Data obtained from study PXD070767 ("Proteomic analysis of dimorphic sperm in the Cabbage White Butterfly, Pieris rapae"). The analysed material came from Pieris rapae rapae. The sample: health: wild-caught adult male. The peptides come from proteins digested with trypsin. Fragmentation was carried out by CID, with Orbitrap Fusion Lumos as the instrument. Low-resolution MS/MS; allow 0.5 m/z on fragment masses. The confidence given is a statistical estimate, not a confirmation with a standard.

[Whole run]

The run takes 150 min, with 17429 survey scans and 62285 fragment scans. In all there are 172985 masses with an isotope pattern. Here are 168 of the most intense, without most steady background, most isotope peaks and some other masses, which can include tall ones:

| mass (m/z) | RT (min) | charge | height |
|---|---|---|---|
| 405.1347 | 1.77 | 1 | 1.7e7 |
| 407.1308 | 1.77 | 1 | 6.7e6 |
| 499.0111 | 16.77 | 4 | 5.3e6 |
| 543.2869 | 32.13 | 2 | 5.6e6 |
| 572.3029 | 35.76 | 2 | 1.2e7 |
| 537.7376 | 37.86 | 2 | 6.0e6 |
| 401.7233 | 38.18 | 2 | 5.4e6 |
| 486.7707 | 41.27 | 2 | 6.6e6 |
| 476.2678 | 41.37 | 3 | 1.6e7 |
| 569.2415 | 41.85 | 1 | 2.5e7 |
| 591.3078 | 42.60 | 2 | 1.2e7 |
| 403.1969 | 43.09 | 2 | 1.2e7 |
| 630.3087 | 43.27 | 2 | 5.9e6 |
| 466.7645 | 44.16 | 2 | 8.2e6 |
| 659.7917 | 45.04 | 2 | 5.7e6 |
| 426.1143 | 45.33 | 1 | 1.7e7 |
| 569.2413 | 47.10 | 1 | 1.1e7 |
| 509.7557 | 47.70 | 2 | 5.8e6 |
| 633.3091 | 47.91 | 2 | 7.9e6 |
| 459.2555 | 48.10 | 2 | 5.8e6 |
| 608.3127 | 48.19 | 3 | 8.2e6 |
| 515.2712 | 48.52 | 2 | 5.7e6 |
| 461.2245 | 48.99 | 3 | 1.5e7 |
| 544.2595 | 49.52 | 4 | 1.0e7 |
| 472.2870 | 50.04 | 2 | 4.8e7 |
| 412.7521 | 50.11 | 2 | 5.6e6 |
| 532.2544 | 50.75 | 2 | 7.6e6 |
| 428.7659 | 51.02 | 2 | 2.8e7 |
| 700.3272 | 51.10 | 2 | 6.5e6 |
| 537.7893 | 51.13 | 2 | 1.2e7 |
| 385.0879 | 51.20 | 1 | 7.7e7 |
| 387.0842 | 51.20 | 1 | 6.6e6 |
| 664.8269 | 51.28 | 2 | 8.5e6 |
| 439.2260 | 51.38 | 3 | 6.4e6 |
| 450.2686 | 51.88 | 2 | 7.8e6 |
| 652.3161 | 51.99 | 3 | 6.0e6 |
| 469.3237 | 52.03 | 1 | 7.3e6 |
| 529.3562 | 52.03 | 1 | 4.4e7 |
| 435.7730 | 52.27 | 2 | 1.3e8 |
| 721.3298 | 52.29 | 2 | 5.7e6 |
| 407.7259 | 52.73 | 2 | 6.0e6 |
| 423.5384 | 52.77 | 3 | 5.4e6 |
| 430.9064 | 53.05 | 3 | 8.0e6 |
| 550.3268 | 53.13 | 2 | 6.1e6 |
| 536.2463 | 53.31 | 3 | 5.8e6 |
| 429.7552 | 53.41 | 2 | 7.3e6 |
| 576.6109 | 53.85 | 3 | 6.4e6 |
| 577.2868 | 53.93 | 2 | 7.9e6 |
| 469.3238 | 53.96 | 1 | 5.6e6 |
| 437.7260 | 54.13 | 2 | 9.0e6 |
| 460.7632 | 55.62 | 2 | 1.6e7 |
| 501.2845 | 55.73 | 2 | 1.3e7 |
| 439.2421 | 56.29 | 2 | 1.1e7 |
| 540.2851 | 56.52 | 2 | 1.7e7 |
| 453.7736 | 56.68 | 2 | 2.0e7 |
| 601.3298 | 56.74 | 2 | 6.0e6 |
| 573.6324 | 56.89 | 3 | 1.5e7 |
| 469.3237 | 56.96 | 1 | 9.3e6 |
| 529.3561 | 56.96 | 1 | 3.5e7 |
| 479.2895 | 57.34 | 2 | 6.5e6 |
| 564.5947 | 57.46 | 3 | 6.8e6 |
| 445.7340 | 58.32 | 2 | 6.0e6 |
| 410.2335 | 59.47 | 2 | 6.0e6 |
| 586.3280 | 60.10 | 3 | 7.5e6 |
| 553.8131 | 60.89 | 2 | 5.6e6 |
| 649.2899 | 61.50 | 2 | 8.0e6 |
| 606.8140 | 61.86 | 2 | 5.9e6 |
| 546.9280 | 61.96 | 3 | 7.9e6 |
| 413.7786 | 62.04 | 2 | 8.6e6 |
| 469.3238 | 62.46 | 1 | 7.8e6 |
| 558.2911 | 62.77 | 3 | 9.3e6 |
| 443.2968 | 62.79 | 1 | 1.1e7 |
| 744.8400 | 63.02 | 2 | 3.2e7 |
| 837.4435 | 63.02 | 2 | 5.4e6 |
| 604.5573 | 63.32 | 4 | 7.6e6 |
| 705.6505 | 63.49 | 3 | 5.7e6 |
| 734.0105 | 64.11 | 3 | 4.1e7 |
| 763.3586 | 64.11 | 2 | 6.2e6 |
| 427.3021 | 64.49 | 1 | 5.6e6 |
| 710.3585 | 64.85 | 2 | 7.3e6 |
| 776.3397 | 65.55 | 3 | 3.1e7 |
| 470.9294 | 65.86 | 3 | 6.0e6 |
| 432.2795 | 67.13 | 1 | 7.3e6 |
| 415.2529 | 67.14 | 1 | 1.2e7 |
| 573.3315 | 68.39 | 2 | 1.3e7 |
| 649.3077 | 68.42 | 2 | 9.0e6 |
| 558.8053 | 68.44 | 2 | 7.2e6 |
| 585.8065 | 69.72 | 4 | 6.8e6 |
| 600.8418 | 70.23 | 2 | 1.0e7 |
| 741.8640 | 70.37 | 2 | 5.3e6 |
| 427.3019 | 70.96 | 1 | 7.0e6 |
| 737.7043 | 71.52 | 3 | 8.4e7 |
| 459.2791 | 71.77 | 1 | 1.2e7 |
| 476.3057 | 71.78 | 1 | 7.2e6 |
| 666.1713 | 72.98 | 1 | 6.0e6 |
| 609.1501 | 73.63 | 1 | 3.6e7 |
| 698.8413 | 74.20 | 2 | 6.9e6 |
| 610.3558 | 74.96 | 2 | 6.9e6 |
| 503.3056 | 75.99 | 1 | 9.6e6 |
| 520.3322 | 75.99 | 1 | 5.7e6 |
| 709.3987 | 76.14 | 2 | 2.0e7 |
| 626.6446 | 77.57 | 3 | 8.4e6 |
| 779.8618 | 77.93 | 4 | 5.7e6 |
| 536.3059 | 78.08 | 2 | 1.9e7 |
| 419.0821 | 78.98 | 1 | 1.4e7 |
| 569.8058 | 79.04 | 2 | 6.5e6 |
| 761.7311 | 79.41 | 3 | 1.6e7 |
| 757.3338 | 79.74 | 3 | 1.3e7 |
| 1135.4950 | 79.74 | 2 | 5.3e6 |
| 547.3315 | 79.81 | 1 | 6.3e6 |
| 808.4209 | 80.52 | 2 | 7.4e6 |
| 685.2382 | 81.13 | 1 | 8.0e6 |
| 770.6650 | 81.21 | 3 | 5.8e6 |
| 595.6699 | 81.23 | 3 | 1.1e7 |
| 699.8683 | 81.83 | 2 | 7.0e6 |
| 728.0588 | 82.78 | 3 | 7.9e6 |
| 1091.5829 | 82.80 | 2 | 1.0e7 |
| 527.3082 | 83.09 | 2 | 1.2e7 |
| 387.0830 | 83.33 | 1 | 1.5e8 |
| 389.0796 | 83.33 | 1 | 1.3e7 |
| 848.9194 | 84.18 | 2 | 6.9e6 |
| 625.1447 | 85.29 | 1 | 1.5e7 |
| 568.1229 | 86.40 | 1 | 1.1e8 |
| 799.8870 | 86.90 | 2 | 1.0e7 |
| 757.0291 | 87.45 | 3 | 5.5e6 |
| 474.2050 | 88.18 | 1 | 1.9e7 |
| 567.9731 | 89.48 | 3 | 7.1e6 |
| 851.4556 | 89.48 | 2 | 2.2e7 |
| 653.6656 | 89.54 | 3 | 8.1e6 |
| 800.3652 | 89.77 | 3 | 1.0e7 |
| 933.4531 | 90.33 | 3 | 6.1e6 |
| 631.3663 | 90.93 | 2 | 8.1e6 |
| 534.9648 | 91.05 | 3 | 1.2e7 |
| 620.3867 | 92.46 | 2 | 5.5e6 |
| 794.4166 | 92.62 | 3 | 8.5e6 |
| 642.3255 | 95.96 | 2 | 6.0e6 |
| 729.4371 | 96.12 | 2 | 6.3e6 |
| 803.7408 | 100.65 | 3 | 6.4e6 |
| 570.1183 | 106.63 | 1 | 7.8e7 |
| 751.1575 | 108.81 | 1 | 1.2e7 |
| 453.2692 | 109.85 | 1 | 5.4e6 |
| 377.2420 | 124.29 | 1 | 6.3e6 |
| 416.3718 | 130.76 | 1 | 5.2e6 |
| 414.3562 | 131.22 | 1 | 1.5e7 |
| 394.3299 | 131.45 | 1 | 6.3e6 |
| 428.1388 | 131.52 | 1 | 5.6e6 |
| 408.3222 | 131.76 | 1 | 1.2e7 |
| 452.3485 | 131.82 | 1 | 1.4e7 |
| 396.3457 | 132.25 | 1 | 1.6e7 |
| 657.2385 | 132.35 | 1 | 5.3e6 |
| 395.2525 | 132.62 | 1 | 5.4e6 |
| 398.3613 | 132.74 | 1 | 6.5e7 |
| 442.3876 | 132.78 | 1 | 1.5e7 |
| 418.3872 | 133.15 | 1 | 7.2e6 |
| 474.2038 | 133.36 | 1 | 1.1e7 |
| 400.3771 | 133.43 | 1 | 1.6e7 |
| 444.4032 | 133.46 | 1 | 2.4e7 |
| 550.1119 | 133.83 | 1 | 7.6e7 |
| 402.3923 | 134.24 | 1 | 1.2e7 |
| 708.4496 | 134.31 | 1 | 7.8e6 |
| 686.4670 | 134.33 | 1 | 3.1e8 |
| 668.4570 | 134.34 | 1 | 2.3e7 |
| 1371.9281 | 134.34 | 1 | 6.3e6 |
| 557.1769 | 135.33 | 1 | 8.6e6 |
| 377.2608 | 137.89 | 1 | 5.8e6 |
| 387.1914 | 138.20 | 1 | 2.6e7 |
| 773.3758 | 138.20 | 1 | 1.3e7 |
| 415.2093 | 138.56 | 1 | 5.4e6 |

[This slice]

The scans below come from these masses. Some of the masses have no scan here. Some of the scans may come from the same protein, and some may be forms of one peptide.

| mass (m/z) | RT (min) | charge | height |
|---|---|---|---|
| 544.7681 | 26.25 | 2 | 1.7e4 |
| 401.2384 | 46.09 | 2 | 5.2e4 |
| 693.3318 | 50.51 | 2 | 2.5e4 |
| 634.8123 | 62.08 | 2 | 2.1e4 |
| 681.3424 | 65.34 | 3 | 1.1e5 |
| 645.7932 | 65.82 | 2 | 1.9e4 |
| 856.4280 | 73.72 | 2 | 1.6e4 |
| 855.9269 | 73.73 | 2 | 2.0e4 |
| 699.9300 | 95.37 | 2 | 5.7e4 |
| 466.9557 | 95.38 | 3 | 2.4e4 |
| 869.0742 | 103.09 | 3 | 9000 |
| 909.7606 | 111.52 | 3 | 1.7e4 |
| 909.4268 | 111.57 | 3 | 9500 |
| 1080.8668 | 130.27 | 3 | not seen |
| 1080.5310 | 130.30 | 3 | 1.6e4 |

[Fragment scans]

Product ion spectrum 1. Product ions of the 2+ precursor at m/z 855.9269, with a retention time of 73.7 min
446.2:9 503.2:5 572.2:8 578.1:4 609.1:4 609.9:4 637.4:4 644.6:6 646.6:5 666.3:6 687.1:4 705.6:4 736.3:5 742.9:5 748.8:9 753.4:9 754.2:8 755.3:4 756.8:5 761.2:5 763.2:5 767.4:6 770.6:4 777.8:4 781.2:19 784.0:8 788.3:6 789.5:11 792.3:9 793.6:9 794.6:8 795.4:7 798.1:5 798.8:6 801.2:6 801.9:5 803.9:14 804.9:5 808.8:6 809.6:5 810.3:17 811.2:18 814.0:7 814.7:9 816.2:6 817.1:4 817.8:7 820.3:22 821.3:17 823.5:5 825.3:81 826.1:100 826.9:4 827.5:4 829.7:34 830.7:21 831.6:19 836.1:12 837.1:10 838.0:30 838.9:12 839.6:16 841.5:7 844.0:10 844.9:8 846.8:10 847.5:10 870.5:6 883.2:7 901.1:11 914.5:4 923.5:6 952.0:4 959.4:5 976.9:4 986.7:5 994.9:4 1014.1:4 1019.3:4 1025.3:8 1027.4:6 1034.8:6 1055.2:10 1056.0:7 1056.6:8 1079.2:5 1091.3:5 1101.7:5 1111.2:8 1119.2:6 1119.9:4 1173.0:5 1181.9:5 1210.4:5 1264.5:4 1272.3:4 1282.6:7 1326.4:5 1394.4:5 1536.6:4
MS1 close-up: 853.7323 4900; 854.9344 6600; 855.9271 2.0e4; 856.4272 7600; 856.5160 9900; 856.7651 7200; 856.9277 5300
Peptide candidates:
1) GC[+57.0215]VIAADTLGSYGSLAR (prob. 90%)
From: Proteasome subunit beta (PIBRA_LOCUS8979, A0A9P0THT5, Pieris brassicae)
Explained peaks:
446.2: y4
503.2: y5
666.3: y6
753.4: y7
810.3: y8
923.5: y9
1210.4: y12
572.2: b6
687.1: b7
788.3: b8
1536.6: b16
736.3: y7-NH3
792.3: y8-H2O
1027.4: b11-H2O
846.8: p-H2O 2+

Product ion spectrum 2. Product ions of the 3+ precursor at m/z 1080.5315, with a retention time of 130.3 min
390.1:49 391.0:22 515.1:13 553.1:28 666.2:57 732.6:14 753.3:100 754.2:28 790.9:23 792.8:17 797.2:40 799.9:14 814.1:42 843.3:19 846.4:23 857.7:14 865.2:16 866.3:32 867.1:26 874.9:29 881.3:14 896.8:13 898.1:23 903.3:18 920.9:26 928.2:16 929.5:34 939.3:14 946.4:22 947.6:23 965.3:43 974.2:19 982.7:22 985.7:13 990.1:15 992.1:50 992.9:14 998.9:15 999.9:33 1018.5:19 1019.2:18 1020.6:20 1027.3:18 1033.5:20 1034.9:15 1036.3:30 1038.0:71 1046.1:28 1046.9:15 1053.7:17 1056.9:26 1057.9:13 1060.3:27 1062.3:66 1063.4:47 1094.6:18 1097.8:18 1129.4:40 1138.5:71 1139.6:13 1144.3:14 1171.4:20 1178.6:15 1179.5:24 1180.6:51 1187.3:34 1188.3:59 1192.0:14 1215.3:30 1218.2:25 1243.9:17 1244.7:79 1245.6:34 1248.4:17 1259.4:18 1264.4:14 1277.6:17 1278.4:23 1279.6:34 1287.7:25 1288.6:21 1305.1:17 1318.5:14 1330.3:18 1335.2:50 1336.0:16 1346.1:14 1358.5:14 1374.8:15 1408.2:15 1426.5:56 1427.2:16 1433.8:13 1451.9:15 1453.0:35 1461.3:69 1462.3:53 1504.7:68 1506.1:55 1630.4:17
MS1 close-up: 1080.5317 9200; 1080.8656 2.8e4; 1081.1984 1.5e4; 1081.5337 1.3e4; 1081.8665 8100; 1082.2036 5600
Peptide candidates:
1) MTQIMFETFNSPAMYVAIQAVLSLYASGR (prob. 99%)
From: a variant or close relative of Actin (PIBRA_LOCUS9067, A0A9P0TJJ1, Pieris brassicae)
Explained peaks:
390.1: y4
553.1: y5
666.2: y6
753.3: y7
866.3: y8
1277.6: y12
998.9: y19 2+
1244.7: y23 2+
881.3: b7
896.8: b15 2+
1138.5: b20 2+
1187.3: b21 2+
1287.7: b23 2+
1461.3: b26 2+
1018.5: y10-H2O
1178.6: b21-H2O 2+
1335.2: b24-H2O 2+
946.4: b16 2+ or y18-H2O 2+
965.3: b8-NH3 or y9
1129.4: b9 or y21 2+
1504.7: b27 2+ or y27 2+
754.2: y7 13C

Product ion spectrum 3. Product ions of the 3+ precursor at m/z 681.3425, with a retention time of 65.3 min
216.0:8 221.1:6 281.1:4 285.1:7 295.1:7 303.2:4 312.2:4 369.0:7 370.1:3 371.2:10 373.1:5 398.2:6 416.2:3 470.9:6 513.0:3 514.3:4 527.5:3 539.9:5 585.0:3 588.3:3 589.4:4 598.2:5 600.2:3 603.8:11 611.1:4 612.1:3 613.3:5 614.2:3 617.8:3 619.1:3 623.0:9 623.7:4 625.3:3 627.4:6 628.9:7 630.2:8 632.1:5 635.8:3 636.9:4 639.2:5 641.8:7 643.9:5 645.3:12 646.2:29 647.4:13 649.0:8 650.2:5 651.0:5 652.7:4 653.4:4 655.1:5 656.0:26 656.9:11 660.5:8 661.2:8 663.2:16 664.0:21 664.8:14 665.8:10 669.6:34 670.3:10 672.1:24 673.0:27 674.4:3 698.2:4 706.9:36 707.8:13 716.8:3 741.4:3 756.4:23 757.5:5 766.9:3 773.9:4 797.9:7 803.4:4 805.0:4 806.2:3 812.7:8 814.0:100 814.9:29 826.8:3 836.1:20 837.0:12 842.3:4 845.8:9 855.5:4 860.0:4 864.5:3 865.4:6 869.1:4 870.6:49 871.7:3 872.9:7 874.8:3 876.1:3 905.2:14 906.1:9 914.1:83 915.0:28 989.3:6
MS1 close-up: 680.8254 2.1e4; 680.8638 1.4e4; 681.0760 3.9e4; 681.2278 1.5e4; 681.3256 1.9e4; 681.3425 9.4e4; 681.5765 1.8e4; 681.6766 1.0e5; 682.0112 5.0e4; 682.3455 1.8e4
Peptide candidates:
1) TNSIDVTDATGTNIVLDHR (prob. 98%)
From: NADH-ubiquinone oxidoreductase 75 kDa subunit, mitochondrial (PIBRA_LOCUS2433, A0A9P0T6F0, Pieris brassicae)
Explained peaks:
312.2: y2
706.9: y13 2+
756.4: y14 2+
814.0: y15 2+
870.6: y16 2+
914.1: y17 2+
216.0: b2
303.2: b3
416.2: b4
646.2: b13 2+

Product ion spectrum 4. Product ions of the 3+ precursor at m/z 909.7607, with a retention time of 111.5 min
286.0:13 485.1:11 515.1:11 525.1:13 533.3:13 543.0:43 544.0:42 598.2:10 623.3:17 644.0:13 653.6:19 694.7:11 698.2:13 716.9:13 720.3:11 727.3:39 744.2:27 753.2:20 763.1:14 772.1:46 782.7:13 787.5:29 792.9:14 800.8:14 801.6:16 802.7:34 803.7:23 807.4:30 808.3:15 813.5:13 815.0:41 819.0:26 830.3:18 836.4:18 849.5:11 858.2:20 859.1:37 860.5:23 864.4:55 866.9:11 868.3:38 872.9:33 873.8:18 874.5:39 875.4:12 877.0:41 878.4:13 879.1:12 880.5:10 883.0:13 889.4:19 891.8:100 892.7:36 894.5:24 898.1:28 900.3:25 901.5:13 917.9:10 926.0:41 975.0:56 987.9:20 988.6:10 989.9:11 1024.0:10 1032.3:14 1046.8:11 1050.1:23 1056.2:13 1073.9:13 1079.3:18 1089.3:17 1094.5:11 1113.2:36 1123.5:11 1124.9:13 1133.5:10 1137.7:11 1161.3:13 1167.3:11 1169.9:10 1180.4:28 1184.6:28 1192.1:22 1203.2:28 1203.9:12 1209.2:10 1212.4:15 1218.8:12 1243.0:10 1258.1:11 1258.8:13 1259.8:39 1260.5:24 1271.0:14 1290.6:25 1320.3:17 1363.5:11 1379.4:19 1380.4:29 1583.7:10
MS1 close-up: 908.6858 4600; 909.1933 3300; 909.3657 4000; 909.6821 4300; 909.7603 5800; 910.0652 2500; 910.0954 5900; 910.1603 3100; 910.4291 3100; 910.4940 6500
Peptide candidates:
1) AGVSEDDFQAFLVYAGGVFANSGNYK with an M+1 precursor (prob. 90%)
From: Dipeptidyl peptidase 3 (PIBRA_LOCUS3761, A0A9P0TES2, Pieris brassicae)
Explained peaks:
753.2: y7
900.3: y8
1113.2: y11
1184.6: y12
889.4: y17 2+
772.1: b14 2+
807.4: b15 2+
864.4: b17 2+
1123.5: b22 2+
1209.2: b24 2+
1290.6: b25 2+ or y24-H2O 2+
901.5: y8 13C

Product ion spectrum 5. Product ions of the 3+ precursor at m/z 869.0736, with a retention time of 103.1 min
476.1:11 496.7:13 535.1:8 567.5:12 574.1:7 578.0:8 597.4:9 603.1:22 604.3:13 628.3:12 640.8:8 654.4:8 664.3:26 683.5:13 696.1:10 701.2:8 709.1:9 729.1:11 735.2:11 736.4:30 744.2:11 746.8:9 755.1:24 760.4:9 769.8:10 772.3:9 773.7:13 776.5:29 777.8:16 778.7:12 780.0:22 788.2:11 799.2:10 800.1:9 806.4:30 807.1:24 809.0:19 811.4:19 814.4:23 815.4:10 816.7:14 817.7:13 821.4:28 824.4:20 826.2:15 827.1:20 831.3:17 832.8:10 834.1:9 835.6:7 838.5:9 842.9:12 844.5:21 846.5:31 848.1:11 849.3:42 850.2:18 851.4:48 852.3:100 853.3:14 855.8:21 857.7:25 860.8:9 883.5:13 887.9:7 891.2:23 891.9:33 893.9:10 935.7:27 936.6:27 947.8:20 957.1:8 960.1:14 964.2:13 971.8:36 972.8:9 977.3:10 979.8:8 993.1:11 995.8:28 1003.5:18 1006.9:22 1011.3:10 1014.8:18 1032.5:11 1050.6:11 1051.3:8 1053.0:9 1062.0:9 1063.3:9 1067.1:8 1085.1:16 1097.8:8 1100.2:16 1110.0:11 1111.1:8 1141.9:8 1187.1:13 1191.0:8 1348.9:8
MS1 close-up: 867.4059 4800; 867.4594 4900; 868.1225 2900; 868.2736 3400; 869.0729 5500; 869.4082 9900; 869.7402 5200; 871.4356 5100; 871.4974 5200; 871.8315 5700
Peptide candidates:
1) [+57.0215]-LC[+57.0215]YVALDFEQEMATAAASTSLEK (prob. 30%)
2) something else (prob. 70%)
From: a variant or close relative of Actin (PIBRA_LOCUS9067, A0A9P0TJJ1, Pieris brassicae), if the peptide is right
Explained peaks:
735.2: y7
806.4: y8
857.7: y16 2+
814.4: b13 2+
476.1: y4 or b3-H2O
664.3: y6 or b5
971.8: y18 2+ or b17 2+

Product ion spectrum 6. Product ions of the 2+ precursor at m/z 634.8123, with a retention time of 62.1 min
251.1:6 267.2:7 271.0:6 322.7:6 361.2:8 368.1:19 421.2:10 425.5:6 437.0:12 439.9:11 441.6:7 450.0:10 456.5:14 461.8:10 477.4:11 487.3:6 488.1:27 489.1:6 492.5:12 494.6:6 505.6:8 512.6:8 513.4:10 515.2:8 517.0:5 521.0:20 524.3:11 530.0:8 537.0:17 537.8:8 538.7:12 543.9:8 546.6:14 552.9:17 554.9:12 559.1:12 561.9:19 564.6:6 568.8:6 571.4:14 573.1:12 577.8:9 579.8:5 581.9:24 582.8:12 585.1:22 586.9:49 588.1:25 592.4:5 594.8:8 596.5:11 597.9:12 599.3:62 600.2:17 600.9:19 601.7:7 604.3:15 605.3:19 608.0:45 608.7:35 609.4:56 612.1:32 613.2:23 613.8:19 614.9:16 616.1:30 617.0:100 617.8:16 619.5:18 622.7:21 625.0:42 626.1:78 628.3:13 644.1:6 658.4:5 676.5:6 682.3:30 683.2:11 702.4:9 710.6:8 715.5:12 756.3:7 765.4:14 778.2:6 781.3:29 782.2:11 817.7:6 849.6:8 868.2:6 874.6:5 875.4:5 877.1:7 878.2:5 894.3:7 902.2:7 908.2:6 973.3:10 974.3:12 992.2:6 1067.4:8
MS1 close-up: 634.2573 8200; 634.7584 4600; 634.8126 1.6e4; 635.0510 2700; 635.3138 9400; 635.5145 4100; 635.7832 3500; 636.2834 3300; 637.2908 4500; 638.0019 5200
Peptide candidates:
1) GGEMLVGTYVDK (prob. 99%)
From: NADH-ubiquinone oxidoreductase 75 kDa subunit, mitochondrial (PIBRA_LOCUS2433, A0A9P0T6F0, Pieris brassicae)
Explained peaks:
361.2: y3
524.3: y4
682.3: y6
781.3: y7
894.3: y8
513.4: y9 2+
577.8: y10 2+
488.1: b5
644.1: b7
908.2: b9
489.1: b5 13C
683.2: y6 13C
782.2: y7 13C

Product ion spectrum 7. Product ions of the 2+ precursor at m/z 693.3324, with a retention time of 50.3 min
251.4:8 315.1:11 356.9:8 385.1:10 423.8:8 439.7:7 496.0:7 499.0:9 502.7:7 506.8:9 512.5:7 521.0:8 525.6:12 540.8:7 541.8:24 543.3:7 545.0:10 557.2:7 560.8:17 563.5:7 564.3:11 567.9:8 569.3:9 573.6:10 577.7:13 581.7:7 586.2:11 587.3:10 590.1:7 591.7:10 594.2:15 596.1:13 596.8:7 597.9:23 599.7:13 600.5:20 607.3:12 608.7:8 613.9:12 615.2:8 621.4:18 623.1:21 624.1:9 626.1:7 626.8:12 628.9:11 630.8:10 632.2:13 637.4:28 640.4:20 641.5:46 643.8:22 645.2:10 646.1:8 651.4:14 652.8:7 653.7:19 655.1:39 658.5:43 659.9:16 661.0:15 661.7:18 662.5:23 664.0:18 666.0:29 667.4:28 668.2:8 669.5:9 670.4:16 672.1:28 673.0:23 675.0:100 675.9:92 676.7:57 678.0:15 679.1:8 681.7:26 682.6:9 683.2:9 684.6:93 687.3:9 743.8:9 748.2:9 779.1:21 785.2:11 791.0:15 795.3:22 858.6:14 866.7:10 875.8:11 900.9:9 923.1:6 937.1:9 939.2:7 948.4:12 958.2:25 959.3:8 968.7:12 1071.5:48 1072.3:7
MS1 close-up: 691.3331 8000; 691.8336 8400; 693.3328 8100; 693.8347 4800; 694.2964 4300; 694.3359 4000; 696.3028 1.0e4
Peptide candidates: unknown

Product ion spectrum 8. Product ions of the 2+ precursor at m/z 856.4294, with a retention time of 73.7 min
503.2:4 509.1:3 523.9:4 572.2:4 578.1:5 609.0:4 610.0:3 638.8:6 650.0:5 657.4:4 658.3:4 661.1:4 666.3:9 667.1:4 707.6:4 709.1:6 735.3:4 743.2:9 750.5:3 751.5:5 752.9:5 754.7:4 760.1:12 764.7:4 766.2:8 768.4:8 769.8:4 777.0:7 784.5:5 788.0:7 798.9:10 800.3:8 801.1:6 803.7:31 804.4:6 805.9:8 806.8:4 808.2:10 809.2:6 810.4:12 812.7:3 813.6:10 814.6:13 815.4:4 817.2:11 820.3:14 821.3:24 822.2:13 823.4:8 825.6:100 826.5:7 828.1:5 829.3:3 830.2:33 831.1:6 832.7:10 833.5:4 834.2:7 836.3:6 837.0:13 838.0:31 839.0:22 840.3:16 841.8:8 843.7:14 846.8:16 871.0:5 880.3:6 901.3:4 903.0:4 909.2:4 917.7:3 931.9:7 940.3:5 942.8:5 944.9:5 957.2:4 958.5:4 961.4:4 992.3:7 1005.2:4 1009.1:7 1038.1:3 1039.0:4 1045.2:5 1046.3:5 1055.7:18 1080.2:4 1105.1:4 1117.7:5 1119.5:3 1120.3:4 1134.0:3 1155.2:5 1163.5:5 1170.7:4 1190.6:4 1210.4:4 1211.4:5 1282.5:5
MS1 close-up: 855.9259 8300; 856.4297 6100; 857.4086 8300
Peptide candidates:
1) GC[+57.0215]VIAADTLGSYGSLAR with an M+1 precursor (prob. 35%)
2) something else (prob. 65%)
From: Proteasome subunit beta (PIBRA_LOCUS8979, A0A9P0THT5, Pieris brassicae), if the peptide is right
Explained peaks:
503.2: y5
666.3: y6
810.4: y8
958.5: b10
1190.6: b12-H2O
846.8: p-H2O 2+
667.1: y6 13C

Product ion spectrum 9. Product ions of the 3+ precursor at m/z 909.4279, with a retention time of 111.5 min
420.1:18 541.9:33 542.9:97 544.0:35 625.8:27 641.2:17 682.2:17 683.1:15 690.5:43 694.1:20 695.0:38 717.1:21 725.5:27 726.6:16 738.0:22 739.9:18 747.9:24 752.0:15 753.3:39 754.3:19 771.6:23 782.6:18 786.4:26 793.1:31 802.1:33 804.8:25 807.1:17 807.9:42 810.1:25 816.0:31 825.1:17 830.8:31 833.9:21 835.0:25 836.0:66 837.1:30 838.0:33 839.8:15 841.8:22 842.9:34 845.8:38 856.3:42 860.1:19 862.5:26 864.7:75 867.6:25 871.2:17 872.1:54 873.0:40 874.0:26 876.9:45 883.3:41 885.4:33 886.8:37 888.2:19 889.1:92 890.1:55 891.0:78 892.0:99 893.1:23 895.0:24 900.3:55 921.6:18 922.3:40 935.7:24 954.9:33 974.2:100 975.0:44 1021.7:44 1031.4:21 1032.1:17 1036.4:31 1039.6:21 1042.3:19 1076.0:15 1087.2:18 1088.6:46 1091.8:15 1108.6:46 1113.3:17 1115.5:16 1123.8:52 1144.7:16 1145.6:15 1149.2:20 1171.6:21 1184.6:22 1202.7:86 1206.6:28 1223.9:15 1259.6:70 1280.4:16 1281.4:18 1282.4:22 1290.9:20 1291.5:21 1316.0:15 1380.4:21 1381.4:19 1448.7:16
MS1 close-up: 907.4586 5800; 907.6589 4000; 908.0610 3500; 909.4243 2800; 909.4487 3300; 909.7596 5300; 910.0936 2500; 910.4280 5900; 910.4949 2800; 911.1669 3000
Peptide candidates:
1) AGVSEDDFQAFLVYAGGVFANSGNYK (prob. 90%)
From: Dipeptidyl peptidase 3 (PIBRA_LOCUS3761, A0A9P0TES2, Pieris brassicae)
Explained peaks:
682.2: y6
753.3: y7
900.3: y8
1184.6: y12
1206.6: y22 2+
1280.4: b12
690.5: b13 2+
836.0: b16 2+
864.7: b17 2+
1123.8: b22 2+
1290.9: b25 2+ or y24-H2O 2+
754.3: y7 13C

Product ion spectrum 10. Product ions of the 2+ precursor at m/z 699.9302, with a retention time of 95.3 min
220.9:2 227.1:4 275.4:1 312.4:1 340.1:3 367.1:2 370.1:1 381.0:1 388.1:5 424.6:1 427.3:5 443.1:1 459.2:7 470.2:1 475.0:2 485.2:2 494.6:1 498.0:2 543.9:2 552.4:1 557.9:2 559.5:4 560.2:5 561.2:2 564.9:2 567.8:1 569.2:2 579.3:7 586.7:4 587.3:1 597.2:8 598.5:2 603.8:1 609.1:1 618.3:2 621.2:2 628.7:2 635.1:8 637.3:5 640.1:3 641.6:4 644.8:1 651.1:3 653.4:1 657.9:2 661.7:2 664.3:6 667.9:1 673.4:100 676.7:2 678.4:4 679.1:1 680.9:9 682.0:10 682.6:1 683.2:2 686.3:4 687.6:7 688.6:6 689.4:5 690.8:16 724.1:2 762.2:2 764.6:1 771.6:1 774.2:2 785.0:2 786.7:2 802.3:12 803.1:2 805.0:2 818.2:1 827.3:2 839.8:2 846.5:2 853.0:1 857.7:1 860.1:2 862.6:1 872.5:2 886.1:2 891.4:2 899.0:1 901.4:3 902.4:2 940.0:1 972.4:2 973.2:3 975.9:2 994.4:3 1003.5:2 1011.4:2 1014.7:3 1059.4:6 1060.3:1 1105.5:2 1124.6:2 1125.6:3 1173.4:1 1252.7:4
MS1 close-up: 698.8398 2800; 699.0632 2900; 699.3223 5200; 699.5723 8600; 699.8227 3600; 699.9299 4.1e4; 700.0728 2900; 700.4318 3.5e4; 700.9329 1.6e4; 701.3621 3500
Peptide candidates:
1) LLLSAVIETAIQK (prob. 99%)
From: Trichohyalin-plectin-homology domain-containing protein (PIBRA_LOCUS6537, A0A9P0XCK0, Pieris brassicae)
Explained peaks:
388.1: y3
459.2: y4
560.2: y5
802.3: y7
901.4: y8
972.4: y9
227.1: b2
340.1: b3
427.3: b4
597.2: b6
1011.4: b10
1124.6: b11
1252.7: b12
579.3: b6-H2O
690.8: p-H2O 2+
561.2: y5 13C
803.1: y7 13C
902.4: y8 13C

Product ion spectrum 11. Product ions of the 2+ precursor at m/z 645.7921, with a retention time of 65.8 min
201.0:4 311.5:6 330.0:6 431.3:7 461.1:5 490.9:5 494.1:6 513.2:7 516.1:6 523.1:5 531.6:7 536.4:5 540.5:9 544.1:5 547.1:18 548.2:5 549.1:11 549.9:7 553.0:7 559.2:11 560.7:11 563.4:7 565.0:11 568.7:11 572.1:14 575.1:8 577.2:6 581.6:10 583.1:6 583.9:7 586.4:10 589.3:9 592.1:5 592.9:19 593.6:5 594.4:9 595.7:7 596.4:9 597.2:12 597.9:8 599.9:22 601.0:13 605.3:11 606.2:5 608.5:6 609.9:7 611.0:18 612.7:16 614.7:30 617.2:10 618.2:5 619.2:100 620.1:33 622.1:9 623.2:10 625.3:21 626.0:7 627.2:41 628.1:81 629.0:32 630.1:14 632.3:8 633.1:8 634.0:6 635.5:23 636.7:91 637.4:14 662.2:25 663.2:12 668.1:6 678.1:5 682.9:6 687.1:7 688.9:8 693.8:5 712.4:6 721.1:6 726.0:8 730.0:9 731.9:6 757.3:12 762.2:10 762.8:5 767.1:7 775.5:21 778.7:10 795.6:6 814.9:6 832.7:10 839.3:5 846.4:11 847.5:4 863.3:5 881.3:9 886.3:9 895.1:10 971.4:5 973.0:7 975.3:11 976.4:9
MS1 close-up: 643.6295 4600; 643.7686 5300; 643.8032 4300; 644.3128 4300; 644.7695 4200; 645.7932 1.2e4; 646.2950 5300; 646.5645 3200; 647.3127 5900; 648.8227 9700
Peptide candidates:
1) DAEEALDSLDGR (prob. 99%)
From: Serine/arginine-rich splicing factor 2 (PIBRA_LOCUS2437, A0A9P0SZ71, Pieris brassicae)
Explained peaks:
547.1: y5
662.2: y6
846.4: y8
975.3: y9
516.1: b5
757.3: y7-H2O
636.7: p-H2O 2+
548.2: y5 13C
663.2: y6 13C
847.5: y8 13C
976.4: y9 13C

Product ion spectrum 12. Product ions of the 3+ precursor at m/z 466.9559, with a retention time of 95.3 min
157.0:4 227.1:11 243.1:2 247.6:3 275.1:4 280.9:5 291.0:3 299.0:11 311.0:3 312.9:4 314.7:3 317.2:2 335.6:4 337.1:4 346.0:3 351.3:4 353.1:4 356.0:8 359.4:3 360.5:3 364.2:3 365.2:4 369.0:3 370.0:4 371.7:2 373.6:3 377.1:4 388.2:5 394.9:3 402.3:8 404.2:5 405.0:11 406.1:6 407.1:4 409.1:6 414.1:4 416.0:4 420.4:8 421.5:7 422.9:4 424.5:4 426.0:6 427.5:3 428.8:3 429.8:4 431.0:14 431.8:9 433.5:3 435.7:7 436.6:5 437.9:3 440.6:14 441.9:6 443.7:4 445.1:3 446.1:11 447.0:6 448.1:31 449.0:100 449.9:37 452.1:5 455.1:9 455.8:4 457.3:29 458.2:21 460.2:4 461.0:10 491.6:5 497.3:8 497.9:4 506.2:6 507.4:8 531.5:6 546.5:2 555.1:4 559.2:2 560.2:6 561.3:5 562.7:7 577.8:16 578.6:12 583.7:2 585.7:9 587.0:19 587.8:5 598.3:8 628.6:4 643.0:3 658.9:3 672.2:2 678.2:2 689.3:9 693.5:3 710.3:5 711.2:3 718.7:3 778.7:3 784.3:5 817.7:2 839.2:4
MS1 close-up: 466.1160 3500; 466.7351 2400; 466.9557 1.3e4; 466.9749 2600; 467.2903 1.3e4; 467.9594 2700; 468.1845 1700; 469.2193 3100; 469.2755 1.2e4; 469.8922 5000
Peptide candidates:
1) LLLSAVIETAIQK (prob. 90%)
From: Trichohyalin-plectin-homology domain-containing protein (PIBRA_LOCUS6537, A0A9P0XCK0, Pieris brassicae)
Explained peaks:
689.3: y6
587.0: y11 2+
227.1: b2
356.0: b7 2+
420.4: b8 2+
577.8: y11-H2O 2+
461.0: p-H2O 3+

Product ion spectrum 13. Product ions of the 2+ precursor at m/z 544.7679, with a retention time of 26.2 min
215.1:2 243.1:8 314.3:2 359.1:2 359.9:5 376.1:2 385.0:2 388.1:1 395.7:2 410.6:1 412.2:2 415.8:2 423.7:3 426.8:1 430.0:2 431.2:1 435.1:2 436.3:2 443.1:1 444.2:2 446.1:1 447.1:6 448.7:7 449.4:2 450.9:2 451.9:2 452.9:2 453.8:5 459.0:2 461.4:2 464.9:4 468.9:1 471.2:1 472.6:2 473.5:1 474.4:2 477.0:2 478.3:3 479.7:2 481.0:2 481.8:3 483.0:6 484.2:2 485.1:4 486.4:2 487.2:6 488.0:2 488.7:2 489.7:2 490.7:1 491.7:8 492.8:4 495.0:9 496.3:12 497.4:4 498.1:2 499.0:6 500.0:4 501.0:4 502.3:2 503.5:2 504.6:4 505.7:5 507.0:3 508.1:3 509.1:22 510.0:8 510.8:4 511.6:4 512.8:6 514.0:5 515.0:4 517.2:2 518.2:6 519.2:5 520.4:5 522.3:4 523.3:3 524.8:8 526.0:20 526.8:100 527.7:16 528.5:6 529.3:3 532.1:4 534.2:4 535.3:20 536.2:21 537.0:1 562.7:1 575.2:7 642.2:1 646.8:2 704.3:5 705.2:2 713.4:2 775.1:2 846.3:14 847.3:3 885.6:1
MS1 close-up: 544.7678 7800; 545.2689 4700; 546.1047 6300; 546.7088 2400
Peptide candidates:
1) IEAAEQANSR (prob. 90%)
From: Trichohyalin-plectin-homology domain-containing protein (PIBRA_LOCUS6537, A0A9P0XCK0, Pieris brassicae)
Explained peaks:
376.1: y3
575.2: y5
704.3: y6
846.3: y8
243.1: b2
496.3: b5-H2O
497.4: b5-H2O 13C
705.2: y6 13C
847.3: y8 13C

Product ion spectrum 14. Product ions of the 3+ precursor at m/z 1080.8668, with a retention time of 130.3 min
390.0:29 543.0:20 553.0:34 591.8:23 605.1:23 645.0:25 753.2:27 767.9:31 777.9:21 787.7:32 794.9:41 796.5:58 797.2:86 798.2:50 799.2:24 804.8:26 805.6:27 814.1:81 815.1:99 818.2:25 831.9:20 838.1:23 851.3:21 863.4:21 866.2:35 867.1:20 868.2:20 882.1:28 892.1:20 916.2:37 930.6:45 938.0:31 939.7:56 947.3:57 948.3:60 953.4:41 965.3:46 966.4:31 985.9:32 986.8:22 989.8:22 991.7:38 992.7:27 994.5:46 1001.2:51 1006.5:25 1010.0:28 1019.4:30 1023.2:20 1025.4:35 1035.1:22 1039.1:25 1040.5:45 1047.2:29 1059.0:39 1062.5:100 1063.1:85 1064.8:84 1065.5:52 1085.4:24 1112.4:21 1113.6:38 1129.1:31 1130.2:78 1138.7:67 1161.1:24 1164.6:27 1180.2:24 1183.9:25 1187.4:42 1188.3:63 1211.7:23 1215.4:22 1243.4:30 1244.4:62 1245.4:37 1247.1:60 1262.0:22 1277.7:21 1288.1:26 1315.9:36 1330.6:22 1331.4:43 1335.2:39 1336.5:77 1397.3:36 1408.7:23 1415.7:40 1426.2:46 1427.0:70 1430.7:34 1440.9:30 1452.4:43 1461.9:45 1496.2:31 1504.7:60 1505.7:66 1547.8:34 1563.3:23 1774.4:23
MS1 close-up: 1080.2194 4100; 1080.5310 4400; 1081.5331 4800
Peptide candidates:
1) MTQIMFETFN[+0.9840]SPAMYVAIQAVLSLYASGR (prob. 45%)
2) MTQ[+0.9840]IMFETFNSPAMYVAIQAVLSLYASGR (prob. 20%)
3) MTQIMFETFNSPAMYVAIQAVLSLYASGR with an M+1 precursor (prob. 5%)
4) something else (prob. 30%)
From: a variant or close relative of Actin (PIBRA_LOCUS9067, A0A9P0TJJ1, Pieris brassicae), if the peptide is right
Explained peaks (top candidate):
390.0: y4
553.0: y5
753.2: y7
1164.6: y11
1277.7: y12
1130.2: y21 2+
1440.9: y26 2+
1504.7: y27 2+
1331.4: b11
947.3: b16 2+
1039.1: b18 2+
1138.7: b20 2+
1188.3: b21 2+
1288.1: b23 2+
1426.2: b25 2+
1461.9: b26 2+
1505.7: b27 2+
863.4: b7-H2O
1112.4: b9-NH3
965.3: y9 or b8-NH3
1244.4: b10 or b22 2+

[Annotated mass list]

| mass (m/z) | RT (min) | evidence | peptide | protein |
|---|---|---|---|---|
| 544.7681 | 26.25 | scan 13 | IEAAEQANSR | Trichohyalin-plectin-homology domain-containing protein (A0A9P0XCK0) |
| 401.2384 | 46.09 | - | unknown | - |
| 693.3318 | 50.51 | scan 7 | unknown | - |
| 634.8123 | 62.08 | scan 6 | GGEMLVGTYVDK | NADH-ubiquinone oxidoreductase 75 kDa subunit, mitochondrial (A0A9P0T6F0) |
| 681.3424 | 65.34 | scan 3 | TNSIDVTDATGTNIVLDHR | NADH-ubiquinone oxidoreductase 75 kDa subunit, mitochondrial (A0A9P0T6F0) |
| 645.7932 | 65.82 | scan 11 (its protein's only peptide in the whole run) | DAEEALDSLDGR | Serine/arginine-rich splicing factor 2 (A0A9P0SZ71) (rests on one peptide) |
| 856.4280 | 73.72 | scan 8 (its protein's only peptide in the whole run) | GC[+57.0215]VIAADTLGSYGSLAR with an M+1 precursor (only a guess) | Proteasome subunit beta (A0A9P0THT5), if the peptide is right (rests on one peptide) |
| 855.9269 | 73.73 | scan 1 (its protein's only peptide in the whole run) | GC[+57.0215]VIAADTLGSYGSLAR | Proteasome subunit beta (A0A9P0THT5) (rests on one peptide) |
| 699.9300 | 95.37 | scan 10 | LLLSAVIETAIQK | Trichohyalin-plectin-homology domain-containing protein (A0A9P0XCK0) |
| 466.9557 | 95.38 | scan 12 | LLLSAVIETAIQK | Trichohyalin-plectin-homology domain-containing protein (A0A9P0XCK0) |
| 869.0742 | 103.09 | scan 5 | [+57.0215]-LC[+57.0215]YVALDFEQEMATAAASTSLEK (only a guess) | a variant or close relative of Actin (A0A9P0TJJ1), if the peptide is right |
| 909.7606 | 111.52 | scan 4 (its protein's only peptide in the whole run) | AGVSEDDFQAFLVYAGGVFANSGNYK with an M+1 precursor | Dipeptidyl peptidase 3 (A0A9P0TES2) (rests on one peptide) |
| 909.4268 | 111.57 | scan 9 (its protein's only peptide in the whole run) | AGVSEDDFQAFLVYAGGVFANSGNYK | Dipeptidyl peptidase 3 (A0A9P0TES2) (rests on one peptide) |
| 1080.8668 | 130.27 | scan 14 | MTQIMFETFN[+0.9840]SPAMYVAIQAVLSLYASGR (only a guess) | a variant or close relative of Actin (A0A9P0TJJ1), if the peptide is right |
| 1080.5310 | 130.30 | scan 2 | MTQIMFETFNSPAMYVAIQAVLSLYASGR | a variant or close relative of Actin (A0A9P0TJJ1) |

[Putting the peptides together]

- Scans 3 and 6: 2 peptides of NADH-ubiquinone oxidoreductase 75 kDa subunit, mitochondrial (PIBRA_LOCUS2433, A0A9P0T6F0, Pieris brassicae). These scans cover residues 585-596 and 632-650 of its 1151 residues.
- Scans 10, 12 and 13: 2 peptides of Trichohyalin-plectin-homology domain-containing protein (PIBRA_LOCUS6537, A0A9P0XCK0, Pieris brassicae). These scans cover residues 66-75 and 108-120 of its 642 residues.